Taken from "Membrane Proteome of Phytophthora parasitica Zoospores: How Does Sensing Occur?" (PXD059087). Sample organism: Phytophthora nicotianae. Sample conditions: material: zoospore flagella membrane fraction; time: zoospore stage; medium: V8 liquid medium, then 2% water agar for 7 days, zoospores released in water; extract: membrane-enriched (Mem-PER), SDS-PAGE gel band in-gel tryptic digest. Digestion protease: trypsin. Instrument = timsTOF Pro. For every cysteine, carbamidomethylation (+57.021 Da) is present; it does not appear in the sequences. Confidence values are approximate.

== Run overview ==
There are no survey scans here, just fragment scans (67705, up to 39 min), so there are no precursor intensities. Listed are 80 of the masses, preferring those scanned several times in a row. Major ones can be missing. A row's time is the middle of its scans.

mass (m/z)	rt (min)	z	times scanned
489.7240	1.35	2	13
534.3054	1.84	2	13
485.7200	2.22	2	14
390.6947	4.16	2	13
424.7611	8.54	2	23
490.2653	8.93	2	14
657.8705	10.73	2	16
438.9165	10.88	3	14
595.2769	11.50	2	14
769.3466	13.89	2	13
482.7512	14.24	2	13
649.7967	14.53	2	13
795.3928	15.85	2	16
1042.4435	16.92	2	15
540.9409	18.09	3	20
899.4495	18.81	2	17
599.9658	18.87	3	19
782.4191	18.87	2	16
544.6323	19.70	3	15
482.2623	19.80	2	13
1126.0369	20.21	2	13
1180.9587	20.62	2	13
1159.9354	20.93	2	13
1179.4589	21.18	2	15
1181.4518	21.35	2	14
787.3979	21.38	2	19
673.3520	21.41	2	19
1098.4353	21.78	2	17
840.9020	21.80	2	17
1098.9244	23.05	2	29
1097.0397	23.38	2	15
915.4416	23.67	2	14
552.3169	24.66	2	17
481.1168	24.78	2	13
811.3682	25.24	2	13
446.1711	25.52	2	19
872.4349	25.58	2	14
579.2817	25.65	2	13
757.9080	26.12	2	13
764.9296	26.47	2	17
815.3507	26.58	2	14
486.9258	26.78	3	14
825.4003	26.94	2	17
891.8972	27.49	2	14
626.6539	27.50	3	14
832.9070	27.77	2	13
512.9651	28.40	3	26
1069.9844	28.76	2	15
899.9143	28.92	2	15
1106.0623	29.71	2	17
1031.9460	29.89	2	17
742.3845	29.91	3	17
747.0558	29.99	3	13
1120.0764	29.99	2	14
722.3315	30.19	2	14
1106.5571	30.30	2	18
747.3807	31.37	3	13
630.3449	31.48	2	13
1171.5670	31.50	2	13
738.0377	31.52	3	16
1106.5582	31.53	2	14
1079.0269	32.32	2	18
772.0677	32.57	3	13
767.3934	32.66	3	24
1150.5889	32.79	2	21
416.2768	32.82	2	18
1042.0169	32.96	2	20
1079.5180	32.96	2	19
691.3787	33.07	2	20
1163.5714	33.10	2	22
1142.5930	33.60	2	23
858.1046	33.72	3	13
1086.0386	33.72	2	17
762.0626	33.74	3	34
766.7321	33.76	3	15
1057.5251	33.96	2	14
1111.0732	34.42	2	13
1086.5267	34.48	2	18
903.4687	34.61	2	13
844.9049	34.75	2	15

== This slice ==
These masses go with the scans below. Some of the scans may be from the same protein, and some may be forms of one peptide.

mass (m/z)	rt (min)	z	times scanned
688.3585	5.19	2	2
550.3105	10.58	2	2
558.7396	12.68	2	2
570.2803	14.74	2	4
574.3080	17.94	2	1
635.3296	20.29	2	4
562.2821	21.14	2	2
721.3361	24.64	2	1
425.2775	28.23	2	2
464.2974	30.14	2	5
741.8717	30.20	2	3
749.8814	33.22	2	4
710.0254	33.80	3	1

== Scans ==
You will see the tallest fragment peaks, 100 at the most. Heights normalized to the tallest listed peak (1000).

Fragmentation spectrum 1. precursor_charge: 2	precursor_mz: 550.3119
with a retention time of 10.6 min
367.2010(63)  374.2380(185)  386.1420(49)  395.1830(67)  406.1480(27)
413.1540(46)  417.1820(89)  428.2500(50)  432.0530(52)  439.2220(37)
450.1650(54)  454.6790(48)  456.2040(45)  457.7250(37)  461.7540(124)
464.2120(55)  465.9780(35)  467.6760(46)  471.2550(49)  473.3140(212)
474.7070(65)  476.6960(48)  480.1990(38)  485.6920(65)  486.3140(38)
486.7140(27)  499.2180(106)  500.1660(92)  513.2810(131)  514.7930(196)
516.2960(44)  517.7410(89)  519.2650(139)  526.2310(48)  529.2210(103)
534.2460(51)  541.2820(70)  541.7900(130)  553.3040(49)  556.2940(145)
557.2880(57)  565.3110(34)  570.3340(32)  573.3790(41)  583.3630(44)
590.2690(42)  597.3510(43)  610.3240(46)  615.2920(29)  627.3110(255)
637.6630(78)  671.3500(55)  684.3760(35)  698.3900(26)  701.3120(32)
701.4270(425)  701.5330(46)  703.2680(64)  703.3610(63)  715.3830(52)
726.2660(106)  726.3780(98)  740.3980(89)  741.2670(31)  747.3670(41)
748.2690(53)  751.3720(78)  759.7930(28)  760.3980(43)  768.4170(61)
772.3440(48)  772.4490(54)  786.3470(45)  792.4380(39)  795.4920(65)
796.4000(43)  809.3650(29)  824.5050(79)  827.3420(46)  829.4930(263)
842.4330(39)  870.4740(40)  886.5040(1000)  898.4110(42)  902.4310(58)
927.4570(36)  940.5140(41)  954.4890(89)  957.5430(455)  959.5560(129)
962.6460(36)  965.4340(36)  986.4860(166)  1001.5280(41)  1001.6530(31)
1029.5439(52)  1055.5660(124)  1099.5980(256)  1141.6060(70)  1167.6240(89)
Candidate peptides:
1) AAAGQEVVINK 0.99
Source protein: Translation elongation factor aEF-2 (L914_06126, W2JA82)
What each peak is: 374.2380 = y3, 473.3140 = y4, 514.7930 = y10++, 541.7900 = prec-NH3++, 627.3110 = b7, 698.3900 = a8, 701.4270 = y6, 726.3780 = b8, 829.4930 = y7, 886.5040 = y8, 940.5140 = y9-NH3, 957.5430 = y9

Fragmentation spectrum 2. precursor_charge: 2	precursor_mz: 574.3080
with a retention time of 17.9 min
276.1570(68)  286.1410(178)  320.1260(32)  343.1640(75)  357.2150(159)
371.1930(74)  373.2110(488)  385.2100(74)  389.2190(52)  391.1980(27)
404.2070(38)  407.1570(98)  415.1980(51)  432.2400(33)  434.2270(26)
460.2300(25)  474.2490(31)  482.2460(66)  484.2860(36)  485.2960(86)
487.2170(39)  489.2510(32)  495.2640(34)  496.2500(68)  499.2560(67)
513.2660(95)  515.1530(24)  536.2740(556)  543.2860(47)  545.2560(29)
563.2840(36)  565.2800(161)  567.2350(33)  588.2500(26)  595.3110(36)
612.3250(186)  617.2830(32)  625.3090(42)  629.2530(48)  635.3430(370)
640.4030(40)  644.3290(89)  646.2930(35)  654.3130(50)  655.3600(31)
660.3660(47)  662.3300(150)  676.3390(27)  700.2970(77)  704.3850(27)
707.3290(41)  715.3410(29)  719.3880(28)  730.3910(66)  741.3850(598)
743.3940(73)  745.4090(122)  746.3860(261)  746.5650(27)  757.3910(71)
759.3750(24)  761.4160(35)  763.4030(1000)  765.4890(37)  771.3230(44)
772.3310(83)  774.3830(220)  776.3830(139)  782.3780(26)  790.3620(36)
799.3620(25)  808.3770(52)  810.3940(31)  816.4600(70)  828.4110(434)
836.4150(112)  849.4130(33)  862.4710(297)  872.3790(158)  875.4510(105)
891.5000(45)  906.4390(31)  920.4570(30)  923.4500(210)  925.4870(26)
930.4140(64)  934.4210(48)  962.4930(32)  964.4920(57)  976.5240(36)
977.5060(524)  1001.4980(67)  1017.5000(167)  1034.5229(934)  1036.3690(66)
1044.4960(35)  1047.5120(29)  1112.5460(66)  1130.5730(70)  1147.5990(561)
Candidate peptides:
1) LGDVQVYPEK 0.99
Source protein: Translation elongation factor aEF-2 (L914_06126, W2JA82)
What each peak is: 276.1570 = y2, 286.1410 = b3, 343.1640 = DVQ internal, 357.2150 = a4, 373.2110 = y3, 385.2100 = b4, 391.1980 = QVY internal, 489.2510 = y8++, 513.2660 = b5, 536.2740 = y4, 595.3110 = b6-NH3, 635.3430 = y5, 757.3910 = b7-H2O, 763.4030 = y6, 862.4710 = y7, 977.5060 = y8, 1001.4980 = b9, 1017.5000 = y9-NH3, 1034.5229 = y9, 1147.5990 = prec

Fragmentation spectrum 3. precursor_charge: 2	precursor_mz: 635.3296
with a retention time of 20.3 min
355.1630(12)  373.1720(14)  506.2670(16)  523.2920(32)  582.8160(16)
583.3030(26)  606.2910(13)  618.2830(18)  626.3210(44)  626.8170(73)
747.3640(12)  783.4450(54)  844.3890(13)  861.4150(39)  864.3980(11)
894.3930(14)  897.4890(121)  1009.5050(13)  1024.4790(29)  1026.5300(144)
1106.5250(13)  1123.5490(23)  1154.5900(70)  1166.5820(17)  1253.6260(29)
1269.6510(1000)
Candidate peptides:
1) DKENFINYVK 0.99
Source protein: Sphingomyelin synthase-like domain-containing protein (L916_18620, W2I375)
What each peak is: 355.1630 = b3-H2O, 373.1720 = b3, 506.2670 = y4-NH3, 523.2920 = y4, 626.3210 = prec-H2O++, 626.8170 = prec-NH3++, 747.3640 = b6, 783.4450 = y6, 844.3890 = b7-NH3, 861.4150 = b7, 897.4890 = y7, 1009.5050 = y8-NH3, 1024.4790 = b8, 1026.5300 = y8, 1106.5250 = b9-NH3, 1123.5490 = b9, 1269.6510 = prec

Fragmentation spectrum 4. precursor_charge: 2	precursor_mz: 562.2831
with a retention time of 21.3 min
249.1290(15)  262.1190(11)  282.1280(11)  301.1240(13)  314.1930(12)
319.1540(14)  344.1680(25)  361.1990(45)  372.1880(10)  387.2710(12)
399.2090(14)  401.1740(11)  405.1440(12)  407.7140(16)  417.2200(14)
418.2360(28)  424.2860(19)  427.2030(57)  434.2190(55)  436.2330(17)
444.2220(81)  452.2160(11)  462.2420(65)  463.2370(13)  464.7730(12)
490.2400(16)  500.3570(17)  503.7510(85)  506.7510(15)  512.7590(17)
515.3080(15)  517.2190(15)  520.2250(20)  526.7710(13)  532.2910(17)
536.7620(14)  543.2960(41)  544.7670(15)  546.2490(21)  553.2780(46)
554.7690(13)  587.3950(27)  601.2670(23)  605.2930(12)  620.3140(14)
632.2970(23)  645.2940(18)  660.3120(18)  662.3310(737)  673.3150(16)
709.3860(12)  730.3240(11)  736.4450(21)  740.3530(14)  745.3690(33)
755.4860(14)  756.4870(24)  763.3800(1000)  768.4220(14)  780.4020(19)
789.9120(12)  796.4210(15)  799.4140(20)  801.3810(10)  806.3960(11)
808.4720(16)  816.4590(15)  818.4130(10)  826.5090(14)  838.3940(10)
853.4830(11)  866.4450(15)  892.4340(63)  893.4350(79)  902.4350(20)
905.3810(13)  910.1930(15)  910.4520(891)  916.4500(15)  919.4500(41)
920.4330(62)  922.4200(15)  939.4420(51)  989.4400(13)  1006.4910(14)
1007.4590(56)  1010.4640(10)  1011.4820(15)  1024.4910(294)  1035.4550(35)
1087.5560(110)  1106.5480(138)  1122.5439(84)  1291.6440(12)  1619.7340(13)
Candidate peptides:
1) VNFTVEQMR 0.99
Source protein: Translation elongation factor aEF-2 (L914_06126, W2JA82)
What each peak is: 262.1190 = NF internal, 434.2190 = y3, 444.2220 = b4-H2O, 462.2420 = b4, 503.7510 = y8-H2O++, 543.2960 = b5-H2O, 553.2780 = prec-H2O++, 662.3310 = y5, 673.3150 = b6-NH3, 745.3690 = y6-H2O, 763.3800 = y6, 801.3810 = b7-NH3, 818.4130 = b7, 892.4340 = y7-H2O, 893.4350 = y7-NH3, 910.4520 = y7, 1006.4910 = y8-H2O, 1007.4590 = y8-NH3, 1024.4910 = y8

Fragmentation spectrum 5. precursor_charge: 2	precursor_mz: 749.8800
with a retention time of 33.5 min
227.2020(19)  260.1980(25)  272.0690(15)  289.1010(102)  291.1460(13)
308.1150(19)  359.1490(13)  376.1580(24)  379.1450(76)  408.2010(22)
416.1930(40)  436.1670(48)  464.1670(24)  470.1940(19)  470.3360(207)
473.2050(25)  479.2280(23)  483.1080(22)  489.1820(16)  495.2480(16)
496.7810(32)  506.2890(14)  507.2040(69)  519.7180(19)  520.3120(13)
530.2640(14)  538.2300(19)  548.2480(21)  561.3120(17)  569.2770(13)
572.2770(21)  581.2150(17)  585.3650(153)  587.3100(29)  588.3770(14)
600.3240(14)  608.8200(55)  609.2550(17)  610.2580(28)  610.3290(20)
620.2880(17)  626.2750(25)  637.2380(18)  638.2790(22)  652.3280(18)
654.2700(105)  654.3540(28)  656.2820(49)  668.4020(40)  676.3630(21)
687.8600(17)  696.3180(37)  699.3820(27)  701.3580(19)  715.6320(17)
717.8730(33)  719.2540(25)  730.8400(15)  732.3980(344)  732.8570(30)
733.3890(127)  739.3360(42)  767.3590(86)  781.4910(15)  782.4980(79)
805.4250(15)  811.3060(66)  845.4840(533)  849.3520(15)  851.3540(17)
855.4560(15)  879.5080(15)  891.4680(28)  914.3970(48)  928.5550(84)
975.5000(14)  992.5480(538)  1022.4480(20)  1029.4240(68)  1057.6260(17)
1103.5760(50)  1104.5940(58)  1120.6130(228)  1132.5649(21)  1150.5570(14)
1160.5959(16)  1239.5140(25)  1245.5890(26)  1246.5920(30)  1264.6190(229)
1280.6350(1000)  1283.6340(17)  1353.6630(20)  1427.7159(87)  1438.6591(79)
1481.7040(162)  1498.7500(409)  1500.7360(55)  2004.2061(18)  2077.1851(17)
Candidate peptides:
1) AFCQFIM(ox)DPIIK 0.99
Source protein: Translation elongation factor aEF-2 (L914_06126, W2JA82)
What each peak is: 260.1980 = y2, 376.1580 = IM(ox)D internal, 379.1450 = b3, 436.1670 = FCQ internal, 470.3360 = y4, 473.2050 = IM(ox)DP internal, 496.7810 = y8++, 507.2040 = b4, 585.3650 = y5, 626.2750 = a5, 654.2700 = b5, 668.4020 = y6-CH4SO, 732.3980 = y6, 767.3590 = b6, 781.4910 = y7-CH4SO, 845.4840 = y7, 914.3970 = b7, 928.5550 = y8-CH4SO, 992.5480 = y8, 1029.4240 = b8, 1103.5760 = y9-NH3, 1120.6130 = y9, 1280.6350 = y10, 1427.7159 = y11, 1498.7500 = prec

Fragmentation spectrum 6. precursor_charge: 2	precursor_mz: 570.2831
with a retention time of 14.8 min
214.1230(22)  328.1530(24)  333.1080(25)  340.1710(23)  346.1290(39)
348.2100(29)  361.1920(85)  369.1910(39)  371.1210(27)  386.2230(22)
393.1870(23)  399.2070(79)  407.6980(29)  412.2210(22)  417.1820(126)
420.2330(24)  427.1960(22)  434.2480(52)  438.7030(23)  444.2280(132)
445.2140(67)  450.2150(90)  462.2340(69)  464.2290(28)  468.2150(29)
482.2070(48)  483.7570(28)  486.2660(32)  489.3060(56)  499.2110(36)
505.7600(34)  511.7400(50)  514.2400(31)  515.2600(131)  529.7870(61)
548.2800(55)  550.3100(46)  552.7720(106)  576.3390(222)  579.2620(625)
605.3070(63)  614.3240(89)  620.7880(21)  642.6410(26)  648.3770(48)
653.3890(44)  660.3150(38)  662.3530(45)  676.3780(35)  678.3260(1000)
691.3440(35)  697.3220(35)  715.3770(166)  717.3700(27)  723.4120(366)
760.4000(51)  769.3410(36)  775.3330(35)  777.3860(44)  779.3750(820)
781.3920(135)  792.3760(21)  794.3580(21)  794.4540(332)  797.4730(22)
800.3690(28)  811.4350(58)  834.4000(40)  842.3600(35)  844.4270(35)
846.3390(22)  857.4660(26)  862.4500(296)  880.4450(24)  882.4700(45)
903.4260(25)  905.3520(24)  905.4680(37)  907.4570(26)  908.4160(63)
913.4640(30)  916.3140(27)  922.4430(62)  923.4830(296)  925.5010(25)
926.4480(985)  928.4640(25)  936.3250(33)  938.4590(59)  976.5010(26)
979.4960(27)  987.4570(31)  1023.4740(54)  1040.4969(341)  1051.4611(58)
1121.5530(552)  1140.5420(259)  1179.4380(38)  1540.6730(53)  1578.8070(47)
Against scan 4, the neutral mass is about 16.00 Da heavier. The peaks in common include that scan's b4. Shifted by that mass: scan 4's y3 to 450.2150, y5 to 678.3260, y6 to 779.3750, y7 to 926.4480, y8 to 1040.4969.
Candidate peptides:
1) VNFTVEQM(ox)R 0.99
Source protein: Translation elongation factor aEF-2 (L914_06126, W2JA82)
What each peak is: 214.1230 = b2, 361.1920 = b3, 444.2280 = b4-H2O, 445.2140 = b4-NH3, 450.2150 = y3, 462.2340 = b4, 511.7400 = y8-H2O++, 515.2600 = y4-CH4SO, 579.2620 = y4, 660.3150 = y5-H2O, 678.3260 = y5, 715.3770 = y6-CH4SO, 779.3750 = y6, 862.4500 = y7-CH4SO, 908.4160 = y7-H2O, 926.4480 = y7, 1023.4740 = y8-NH3, 1040.4969 = y8

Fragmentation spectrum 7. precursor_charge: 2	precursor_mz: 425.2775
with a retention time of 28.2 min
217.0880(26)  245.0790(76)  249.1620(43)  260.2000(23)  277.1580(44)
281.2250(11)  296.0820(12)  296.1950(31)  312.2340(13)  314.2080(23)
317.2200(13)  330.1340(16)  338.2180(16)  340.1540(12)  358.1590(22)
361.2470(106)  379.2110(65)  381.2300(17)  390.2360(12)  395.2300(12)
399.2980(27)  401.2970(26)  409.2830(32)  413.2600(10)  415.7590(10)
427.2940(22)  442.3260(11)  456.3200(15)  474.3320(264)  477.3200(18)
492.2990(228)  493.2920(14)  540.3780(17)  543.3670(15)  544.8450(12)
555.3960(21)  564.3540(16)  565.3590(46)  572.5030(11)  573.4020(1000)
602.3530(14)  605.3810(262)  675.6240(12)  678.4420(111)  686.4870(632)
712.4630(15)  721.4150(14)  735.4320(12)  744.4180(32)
Candidate peptides:
1) YLVITLK 0.98
Source protein: Sphingomyelin synthase-like domain-containing protein (L916_18620, W2I375)
What each peak is: 249.1620 = a2, 260.2000 = y2, 277.1580 = b2, 314.2080 = VIT internal, 361.2470 = y3, 427.2940 = LVIT internal, 456.3200 = y4-H2O, 474.3320 = y4, 555.3960 = y5-H2O, 573.4020 = y5, 686.4870 = y6

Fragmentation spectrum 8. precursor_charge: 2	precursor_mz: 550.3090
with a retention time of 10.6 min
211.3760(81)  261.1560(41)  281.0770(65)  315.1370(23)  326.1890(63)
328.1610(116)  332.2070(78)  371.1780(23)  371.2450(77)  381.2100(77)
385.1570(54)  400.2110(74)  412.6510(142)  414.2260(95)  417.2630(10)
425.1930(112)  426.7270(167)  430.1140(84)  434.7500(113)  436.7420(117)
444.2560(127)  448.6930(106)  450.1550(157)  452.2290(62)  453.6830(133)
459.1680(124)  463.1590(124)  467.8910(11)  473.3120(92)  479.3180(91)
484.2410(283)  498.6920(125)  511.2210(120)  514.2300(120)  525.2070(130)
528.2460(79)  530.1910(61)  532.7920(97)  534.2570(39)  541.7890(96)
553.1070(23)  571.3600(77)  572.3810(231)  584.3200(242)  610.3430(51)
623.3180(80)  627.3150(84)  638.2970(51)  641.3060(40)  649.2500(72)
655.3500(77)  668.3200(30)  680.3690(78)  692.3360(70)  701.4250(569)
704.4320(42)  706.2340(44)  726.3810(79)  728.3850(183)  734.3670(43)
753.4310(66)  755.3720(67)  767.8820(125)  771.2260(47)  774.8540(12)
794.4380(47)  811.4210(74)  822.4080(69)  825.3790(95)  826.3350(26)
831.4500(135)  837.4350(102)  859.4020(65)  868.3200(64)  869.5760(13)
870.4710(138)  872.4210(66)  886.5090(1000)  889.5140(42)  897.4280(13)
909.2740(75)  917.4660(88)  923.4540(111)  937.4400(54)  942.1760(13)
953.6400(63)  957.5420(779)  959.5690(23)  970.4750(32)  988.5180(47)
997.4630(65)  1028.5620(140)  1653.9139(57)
Same precursor as scan 1 and at about the same time. The peaks in common include that scan's b7, b8, y4, y6, y8 and y9.
Candidate peptides:
1) AAAGQEVVINK 0.99
Source protein: Translation elongation factor aEF-2 (L914_06126, W2JA82)
What each peak is: 261.1560 = y2, 434.7500 = y8-H2O++, 473.3120 = y4, 511.2210 = b6-NH3, 528.2460 = b6, 572.3810 = y5, 627.3150 = b7, 701.4250 = y6, 726.3810 = b8, 886.5090 = y8, 957.5420 = y9

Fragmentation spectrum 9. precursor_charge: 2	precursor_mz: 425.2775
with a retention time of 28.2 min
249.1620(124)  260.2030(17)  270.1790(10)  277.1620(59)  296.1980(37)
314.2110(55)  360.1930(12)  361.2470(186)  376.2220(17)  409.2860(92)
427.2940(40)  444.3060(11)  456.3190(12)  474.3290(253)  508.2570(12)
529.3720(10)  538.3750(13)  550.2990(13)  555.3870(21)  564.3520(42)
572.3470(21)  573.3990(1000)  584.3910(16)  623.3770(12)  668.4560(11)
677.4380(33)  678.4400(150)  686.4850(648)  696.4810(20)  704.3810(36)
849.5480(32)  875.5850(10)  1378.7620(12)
The same precursor as scan 7 and at about the same time. Recurring here: scan 7's y3, y4, y5 and y6.
Candidate peptides:
1) YLVITLK 0.99
Source protein: Sphingomyelin synthase-like domain-containing protein (L916_18620, W2I375)
What each peak is: 249.1620 = a2, 296.1980 = VIT-H2O internal, 314.2110 = VIT internal, 361.2470 = y3, 376.2220 = b3, 427.2940 = LVIT internal, 456.3190 = y4-H2O, 474.3290 = y4, 555.3870 = y5-H2O, 572.3470 = b5-H2O, 573.3990 = y5, 686.4850 = y6, 849.5480 = prec

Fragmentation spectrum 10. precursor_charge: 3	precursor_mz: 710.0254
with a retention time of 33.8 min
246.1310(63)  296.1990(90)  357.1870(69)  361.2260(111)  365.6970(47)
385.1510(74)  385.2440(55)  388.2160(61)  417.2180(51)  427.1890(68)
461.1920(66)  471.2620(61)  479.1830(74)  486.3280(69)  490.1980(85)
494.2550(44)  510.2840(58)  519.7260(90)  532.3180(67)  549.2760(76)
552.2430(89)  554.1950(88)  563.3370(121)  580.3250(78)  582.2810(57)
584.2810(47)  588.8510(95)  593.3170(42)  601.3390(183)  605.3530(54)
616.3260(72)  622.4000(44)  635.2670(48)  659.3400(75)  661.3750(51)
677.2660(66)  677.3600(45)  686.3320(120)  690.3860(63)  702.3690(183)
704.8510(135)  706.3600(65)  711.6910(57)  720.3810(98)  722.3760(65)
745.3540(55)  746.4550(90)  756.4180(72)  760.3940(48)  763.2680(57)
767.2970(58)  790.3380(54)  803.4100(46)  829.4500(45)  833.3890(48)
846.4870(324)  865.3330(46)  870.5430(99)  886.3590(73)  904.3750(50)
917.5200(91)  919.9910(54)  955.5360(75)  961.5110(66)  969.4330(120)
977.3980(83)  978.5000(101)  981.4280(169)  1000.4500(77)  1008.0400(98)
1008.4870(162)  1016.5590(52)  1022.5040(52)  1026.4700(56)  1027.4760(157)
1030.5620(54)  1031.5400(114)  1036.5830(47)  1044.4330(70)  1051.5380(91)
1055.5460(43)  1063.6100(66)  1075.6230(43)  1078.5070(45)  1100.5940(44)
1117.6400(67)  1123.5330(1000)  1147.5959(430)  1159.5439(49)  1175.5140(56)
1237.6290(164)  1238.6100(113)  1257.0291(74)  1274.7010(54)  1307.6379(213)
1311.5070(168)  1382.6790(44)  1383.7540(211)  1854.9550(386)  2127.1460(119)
Candidate peptides:
1) CISFLVTALPGPADHCELK 0.90
Source protein: Sphingomyelin synthase-like domain-containing protein (L916_18620, W2I375)
What each peak is: 246.1310 = a2, 385.2440 = LVTA internal, 549.2760 = y4, 686.3320 = y5, 702.3690 = b6-H2O, 704.8510 = y13++, 720.3810 = b6, 803.4100 = b7-H2O, 969.4330 = y8, 1026.4700 = y9, 1123.5330 = y10, 1307.6379 = y12, 1854.9550 = y17

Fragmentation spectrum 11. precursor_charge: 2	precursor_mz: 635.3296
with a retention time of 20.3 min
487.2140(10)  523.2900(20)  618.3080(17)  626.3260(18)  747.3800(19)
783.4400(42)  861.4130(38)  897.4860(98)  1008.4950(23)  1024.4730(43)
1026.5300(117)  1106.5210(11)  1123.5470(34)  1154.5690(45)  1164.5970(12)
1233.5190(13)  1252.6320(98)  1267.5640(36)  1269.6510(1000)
Same precursor as scan 3 and at about the same time. Shared peaks include that scan's b7, b8, b9, y4, y6, y7 and y8.
Candidate peptides:
1) DKENFINYVK 0.99
Source protein: Sphingomyelin synthase-like domain-containing protein (L916_18620, W2I375)
What each peak is: 487.2140 = b4, 523.2900 = y4, 626.3260 = prec-H2O++, 783.4400 = y6, 861.4130 = b7, 897.4860 = y7, 1024.4730 = b8, 1026.5300 = y8, 1106.5210 = b9-NH3, 1123.5470 = b9, 1269.6510 = prec

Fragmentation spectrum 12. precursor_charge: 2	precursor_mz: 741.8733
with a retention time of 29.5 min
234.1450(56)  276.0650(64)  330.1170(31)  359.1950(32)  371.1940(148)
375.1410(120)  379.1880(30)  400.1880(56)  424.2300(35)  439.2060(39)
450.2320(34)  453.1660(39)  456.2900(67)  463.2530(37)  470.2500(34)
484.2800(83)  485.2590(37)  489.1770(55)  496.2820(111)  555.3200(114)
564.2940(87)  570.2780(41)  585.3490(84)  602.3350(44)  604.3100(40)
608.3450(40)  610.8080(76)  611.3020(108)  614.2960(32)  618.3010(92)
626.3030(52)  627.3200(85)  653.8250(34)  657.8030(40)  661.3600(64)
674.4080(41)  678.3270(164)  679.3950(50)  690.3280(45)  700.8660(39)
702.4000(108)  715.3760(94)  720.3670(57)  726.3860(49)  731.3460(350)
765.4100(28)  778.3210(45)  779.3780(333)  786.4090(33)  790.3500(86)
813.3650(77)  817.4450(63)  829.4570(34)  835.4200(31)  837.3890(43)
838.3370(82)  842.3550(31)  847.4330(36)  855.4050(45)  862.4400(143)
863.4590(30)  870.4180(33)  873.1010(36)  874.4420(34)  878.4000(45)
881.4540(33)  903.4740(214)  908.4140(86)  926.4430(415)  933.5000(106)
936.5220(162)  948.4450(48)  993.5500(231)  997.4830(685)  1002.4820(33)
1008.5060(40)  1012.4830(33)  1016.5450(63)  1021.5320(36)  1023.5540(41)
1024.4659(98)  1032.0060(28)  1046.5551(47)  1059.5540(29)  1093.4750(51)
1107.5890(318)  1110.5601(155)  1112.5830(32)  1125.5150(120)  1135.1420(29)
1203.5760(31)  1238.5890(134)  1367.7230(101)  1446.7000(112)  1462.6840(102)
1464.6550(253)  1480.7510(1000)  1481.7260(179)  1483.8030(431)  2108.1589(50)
Candidate peptides:
1) CDVNGPLVMYVSK selected as M+1 0.90
Source protein: Translation elongation factor aEF-2 (L914_06126, W2JA82)
What each peak is: 234.1450 = y2, 276.0650 = b2, 489.1770 = b4, 496.2820 = y4, 627.3200 = y5, 726.3860 = y6, 837.3890 = b8-H2O, 855.4050 = b8, 936.5220 = y8, 993.5500 = y9, 1107.5890 = y10

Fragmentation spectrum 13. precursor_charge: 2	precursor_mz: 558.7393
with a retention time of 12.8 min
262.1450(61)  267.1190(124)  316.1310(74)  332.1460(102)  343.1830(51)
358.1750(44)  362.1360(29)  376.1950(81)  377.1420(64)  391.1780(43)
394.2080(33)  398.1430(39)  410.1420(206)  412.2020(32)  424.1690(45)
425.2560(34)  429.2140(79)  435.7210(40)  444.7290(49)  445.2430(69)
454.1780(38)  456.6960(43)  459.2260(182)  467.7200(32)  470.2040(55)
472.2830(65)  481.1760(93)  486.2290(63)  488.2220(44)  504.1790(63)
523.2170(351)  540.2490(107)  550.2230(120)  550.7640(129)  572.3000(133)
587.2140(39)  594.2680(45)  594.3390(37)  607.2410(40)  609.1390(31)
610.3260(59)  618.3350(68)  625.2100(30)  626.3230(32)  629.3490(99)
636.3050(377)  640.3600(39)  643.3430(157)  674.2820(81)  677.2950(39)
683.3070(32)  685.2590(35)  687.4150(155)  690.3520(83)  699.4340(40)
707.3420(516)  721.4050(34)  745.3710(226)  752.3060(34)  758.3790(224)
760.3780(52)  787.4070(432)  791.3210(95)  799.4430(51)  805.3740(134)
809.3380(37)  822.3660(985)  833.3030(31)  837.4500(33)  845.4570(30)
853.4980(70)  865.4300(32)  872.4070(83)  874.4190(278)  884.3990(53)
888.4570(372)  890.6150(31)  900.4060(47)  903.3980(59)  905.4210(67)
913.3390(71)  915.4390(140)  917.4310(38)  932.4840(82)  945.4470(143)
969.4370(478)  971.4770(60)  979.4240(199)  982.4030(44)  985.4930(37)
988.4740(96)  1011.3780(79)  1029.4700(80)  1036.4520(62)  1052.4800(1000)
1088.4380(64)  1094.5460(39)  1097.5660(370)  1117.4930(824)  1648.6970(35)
Candidate peptides:
1) M(ox)FDAIM(ox)NDK 0.99
Source protein: Translation elongation factor aEF-2 (L914_06126, W2JA82)
What each peak is: 262.1450 = y2, 267.1190 = a2, 358.1750 = y3-H2O, 410.1420 = b3, 481.1760 = b4, 523.2170 = y4, 550.2230 = prec-NH3++, 594.2680 = b5, 636.3050 = y5, 643.3430 = y6-CH4SO, 677.2950 = b6-CH4SO, 707.3420 = y6, 822.3660 = y7, 969.4370 = y8

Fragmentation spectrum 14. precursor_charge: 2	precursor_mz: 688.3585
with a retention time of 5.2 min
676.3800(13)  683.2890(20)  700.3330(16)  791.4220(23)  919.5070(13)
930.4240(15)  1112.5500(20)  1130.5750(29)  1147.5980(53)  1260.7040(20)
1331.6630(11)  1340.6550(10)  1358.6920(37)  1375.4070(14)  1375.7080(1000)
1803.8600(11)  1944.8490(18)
Candidate peptides:
1) DINNKDTEVTVK 0.99
Source protein: Sphingomyelin synthase-like domain-containing protein (L916_18620, W2I375)
What each peak is: 676.3800 = y6, 683.2890 = b6-NH3, 700.3330 = b6, 791.4220 = y7, 919.5070 = y8, 930.4240 = b8, 1112.5500 = b10-H2O, 1130.5750 = y10-NH3, 1147.5980 = y10, 1260.7040 = y11

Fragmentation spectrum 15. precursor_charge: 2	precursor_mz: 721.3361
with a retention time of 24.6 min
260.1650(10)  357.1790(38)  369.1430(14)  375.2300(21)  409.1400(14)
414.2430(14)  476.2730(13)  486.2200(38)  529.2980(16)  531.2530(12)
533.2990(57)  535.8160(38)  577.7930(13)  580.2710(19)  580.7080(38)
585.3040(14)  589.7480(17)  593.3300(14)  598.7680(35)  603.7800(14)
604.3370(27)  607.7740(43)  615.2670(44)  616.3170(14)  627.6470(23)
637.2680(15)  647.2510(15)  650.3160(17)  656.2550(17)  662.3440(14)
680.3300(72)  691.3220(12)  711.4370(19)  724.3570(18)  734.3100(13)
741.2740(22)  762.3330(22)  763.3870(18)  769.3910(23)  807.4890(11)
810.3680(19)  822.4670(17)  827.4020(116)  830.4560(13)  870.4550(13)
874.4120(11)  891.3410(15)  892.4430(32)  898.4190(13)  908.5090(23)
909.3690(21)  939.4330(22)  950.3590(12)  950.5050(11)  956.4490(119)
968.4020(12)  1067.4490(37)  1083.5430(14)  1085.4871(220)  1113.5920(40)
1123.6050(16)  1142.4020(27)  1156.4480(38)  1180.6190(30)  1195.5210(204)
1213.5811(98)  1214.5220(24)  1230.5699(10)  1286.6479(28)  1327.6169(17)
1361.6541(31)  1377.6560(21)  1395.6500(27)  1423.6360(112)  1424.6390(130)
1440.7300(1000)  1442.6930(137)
Candidate peptides:
1) DLQEEFM(ox)GTEVK 0.99
Source protein: Translation elongation factor aEF-2 (L914_06126, W2JA82)
What each peak is: 357.1790 = b3, 375.2300 = y3, 476.2730 = y4, 486.2200 = b4, 533.2990 = y5, 598.7680 = y10-NH3++, 615.2670 = b5, 680.3300 = y6, 762.3330 = b6, 810.3680 = y7-NH3, 827.4020 = y7, 892.4430 = y8-CH4SO, 909.3690 = b7, 939.4330 = y8-NH3, 956.4490 = y8, 1067.4490 = b9, 1085.4871 = y9, 1195.5210 = y10-H2O

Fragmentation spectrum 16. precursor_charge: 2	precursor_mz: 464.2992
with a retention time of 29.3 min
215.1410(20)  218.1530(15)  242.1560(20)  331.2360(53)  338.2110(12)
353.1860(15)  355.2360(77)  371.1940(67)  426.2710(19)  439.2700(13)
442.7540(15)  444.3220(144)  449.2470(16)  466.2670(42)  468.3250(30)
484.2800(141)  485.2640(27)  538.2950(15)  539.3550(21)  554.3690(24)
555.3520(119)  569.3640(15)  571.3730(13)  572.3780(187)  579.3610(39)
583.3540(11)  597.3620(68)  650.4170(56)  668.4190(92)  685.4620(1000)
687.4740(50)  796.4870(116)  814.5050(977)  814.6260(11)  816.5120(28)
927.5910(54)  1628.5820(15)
Candidate peptides:
1) IELQLLAK 0.99
Source protein: Sphingomyelin synthase-like domain-containing protein (L916_18620, W2I375)
What each peak is: 215.1410 = a2, 218.1530 = y2, 331.2360 = y3, 338.2110 = b3-H2O, 353.1860 = ELQ-H2O internal, 355.2360 = LQL internal, 371.1940 = ELQ internal, 426.2710 = QLLA internal, 444.3220 = y4, 466.2670 = b4-H2O, 484.2800 = b4, 555.3520 = y5-NH3, 569.3640 = a5, 572.3780 = y5, 579.3610 = b5-H2O, 597.3620 = b5, 685.4620 = y6, 796.4870 = y7-H2O, 814.5050 = y7, 927.5910 = prec

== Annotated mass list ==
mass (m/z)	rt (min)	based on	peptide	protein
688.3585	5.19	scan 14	DINNKDTEVTVK	Sphingomyelin synthase-like domain-containing protein (W2I375)
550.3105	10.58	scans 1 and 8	AAAGQEVVINK	Translation elongation factor aEF-2 (W2JA82)
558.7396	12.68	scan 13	M(ox)FDAIM(ox)NDK	Translation elongation factor aEF-2 (W2JA82)
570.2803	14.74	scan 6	VNFTVEQM(ox)R	Translation elongation factor aEF-2 (W2JA82)
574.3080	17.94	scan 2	LGDVQVYPEK	Translation elongation factor aEF-2 (W2JA82)
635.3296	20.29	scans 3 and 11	DKENFINYVK	Sphingomyelin synthase-like domain-containing protein (W2I375)
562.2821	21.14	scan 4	VNFTVEQMR	Translation elongation factor aEF-2 (W2JA82)
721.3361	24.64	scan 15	DLQEEFM(ox)GTEVK	Translation elongation factor aEF-2 (W2JA82)
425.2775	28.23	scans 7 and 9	YLVITLK	Sphingomyelin synthase-like domain-containing protein (W2I375)
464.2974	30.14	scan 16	IELQLLAK	Sphingomyelin synthase-like domain-containing protein (W2I375)
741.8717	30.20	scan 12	CDVNGPLVMYVSK selected as M+1	Translation elongation factor aEF-2 (W2JA82)
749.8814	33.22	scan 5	AFCQFIM(ox)DPIIK	Translation elongation factor aEF-2 (W2JA82)
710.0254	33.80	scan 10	CISFLVTALPGPADHCELK	Sphingomyelin synthase-like domain-containing protein (W2I375)

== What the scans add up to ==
- Scans 1, 2, 4, 5, 6, 8, 12, 13 and 15: 7 peptides of Translation elongation factor aEF-2 (L914_06126, W2JA82). These scans cover residues 2-10, 101-111, 213-222, 286-306, 386-398 and 558-569 of its 858 residues.
- Scans 3, 7, 9, 10, 11, 14 and 16: 5 peptides of Sphingomyelin synthase-like domain-containing protein (L916_18620, W2I375). These scans cover residues 9-26, 114-120, 134-152 and 267-278 of its 342 residues.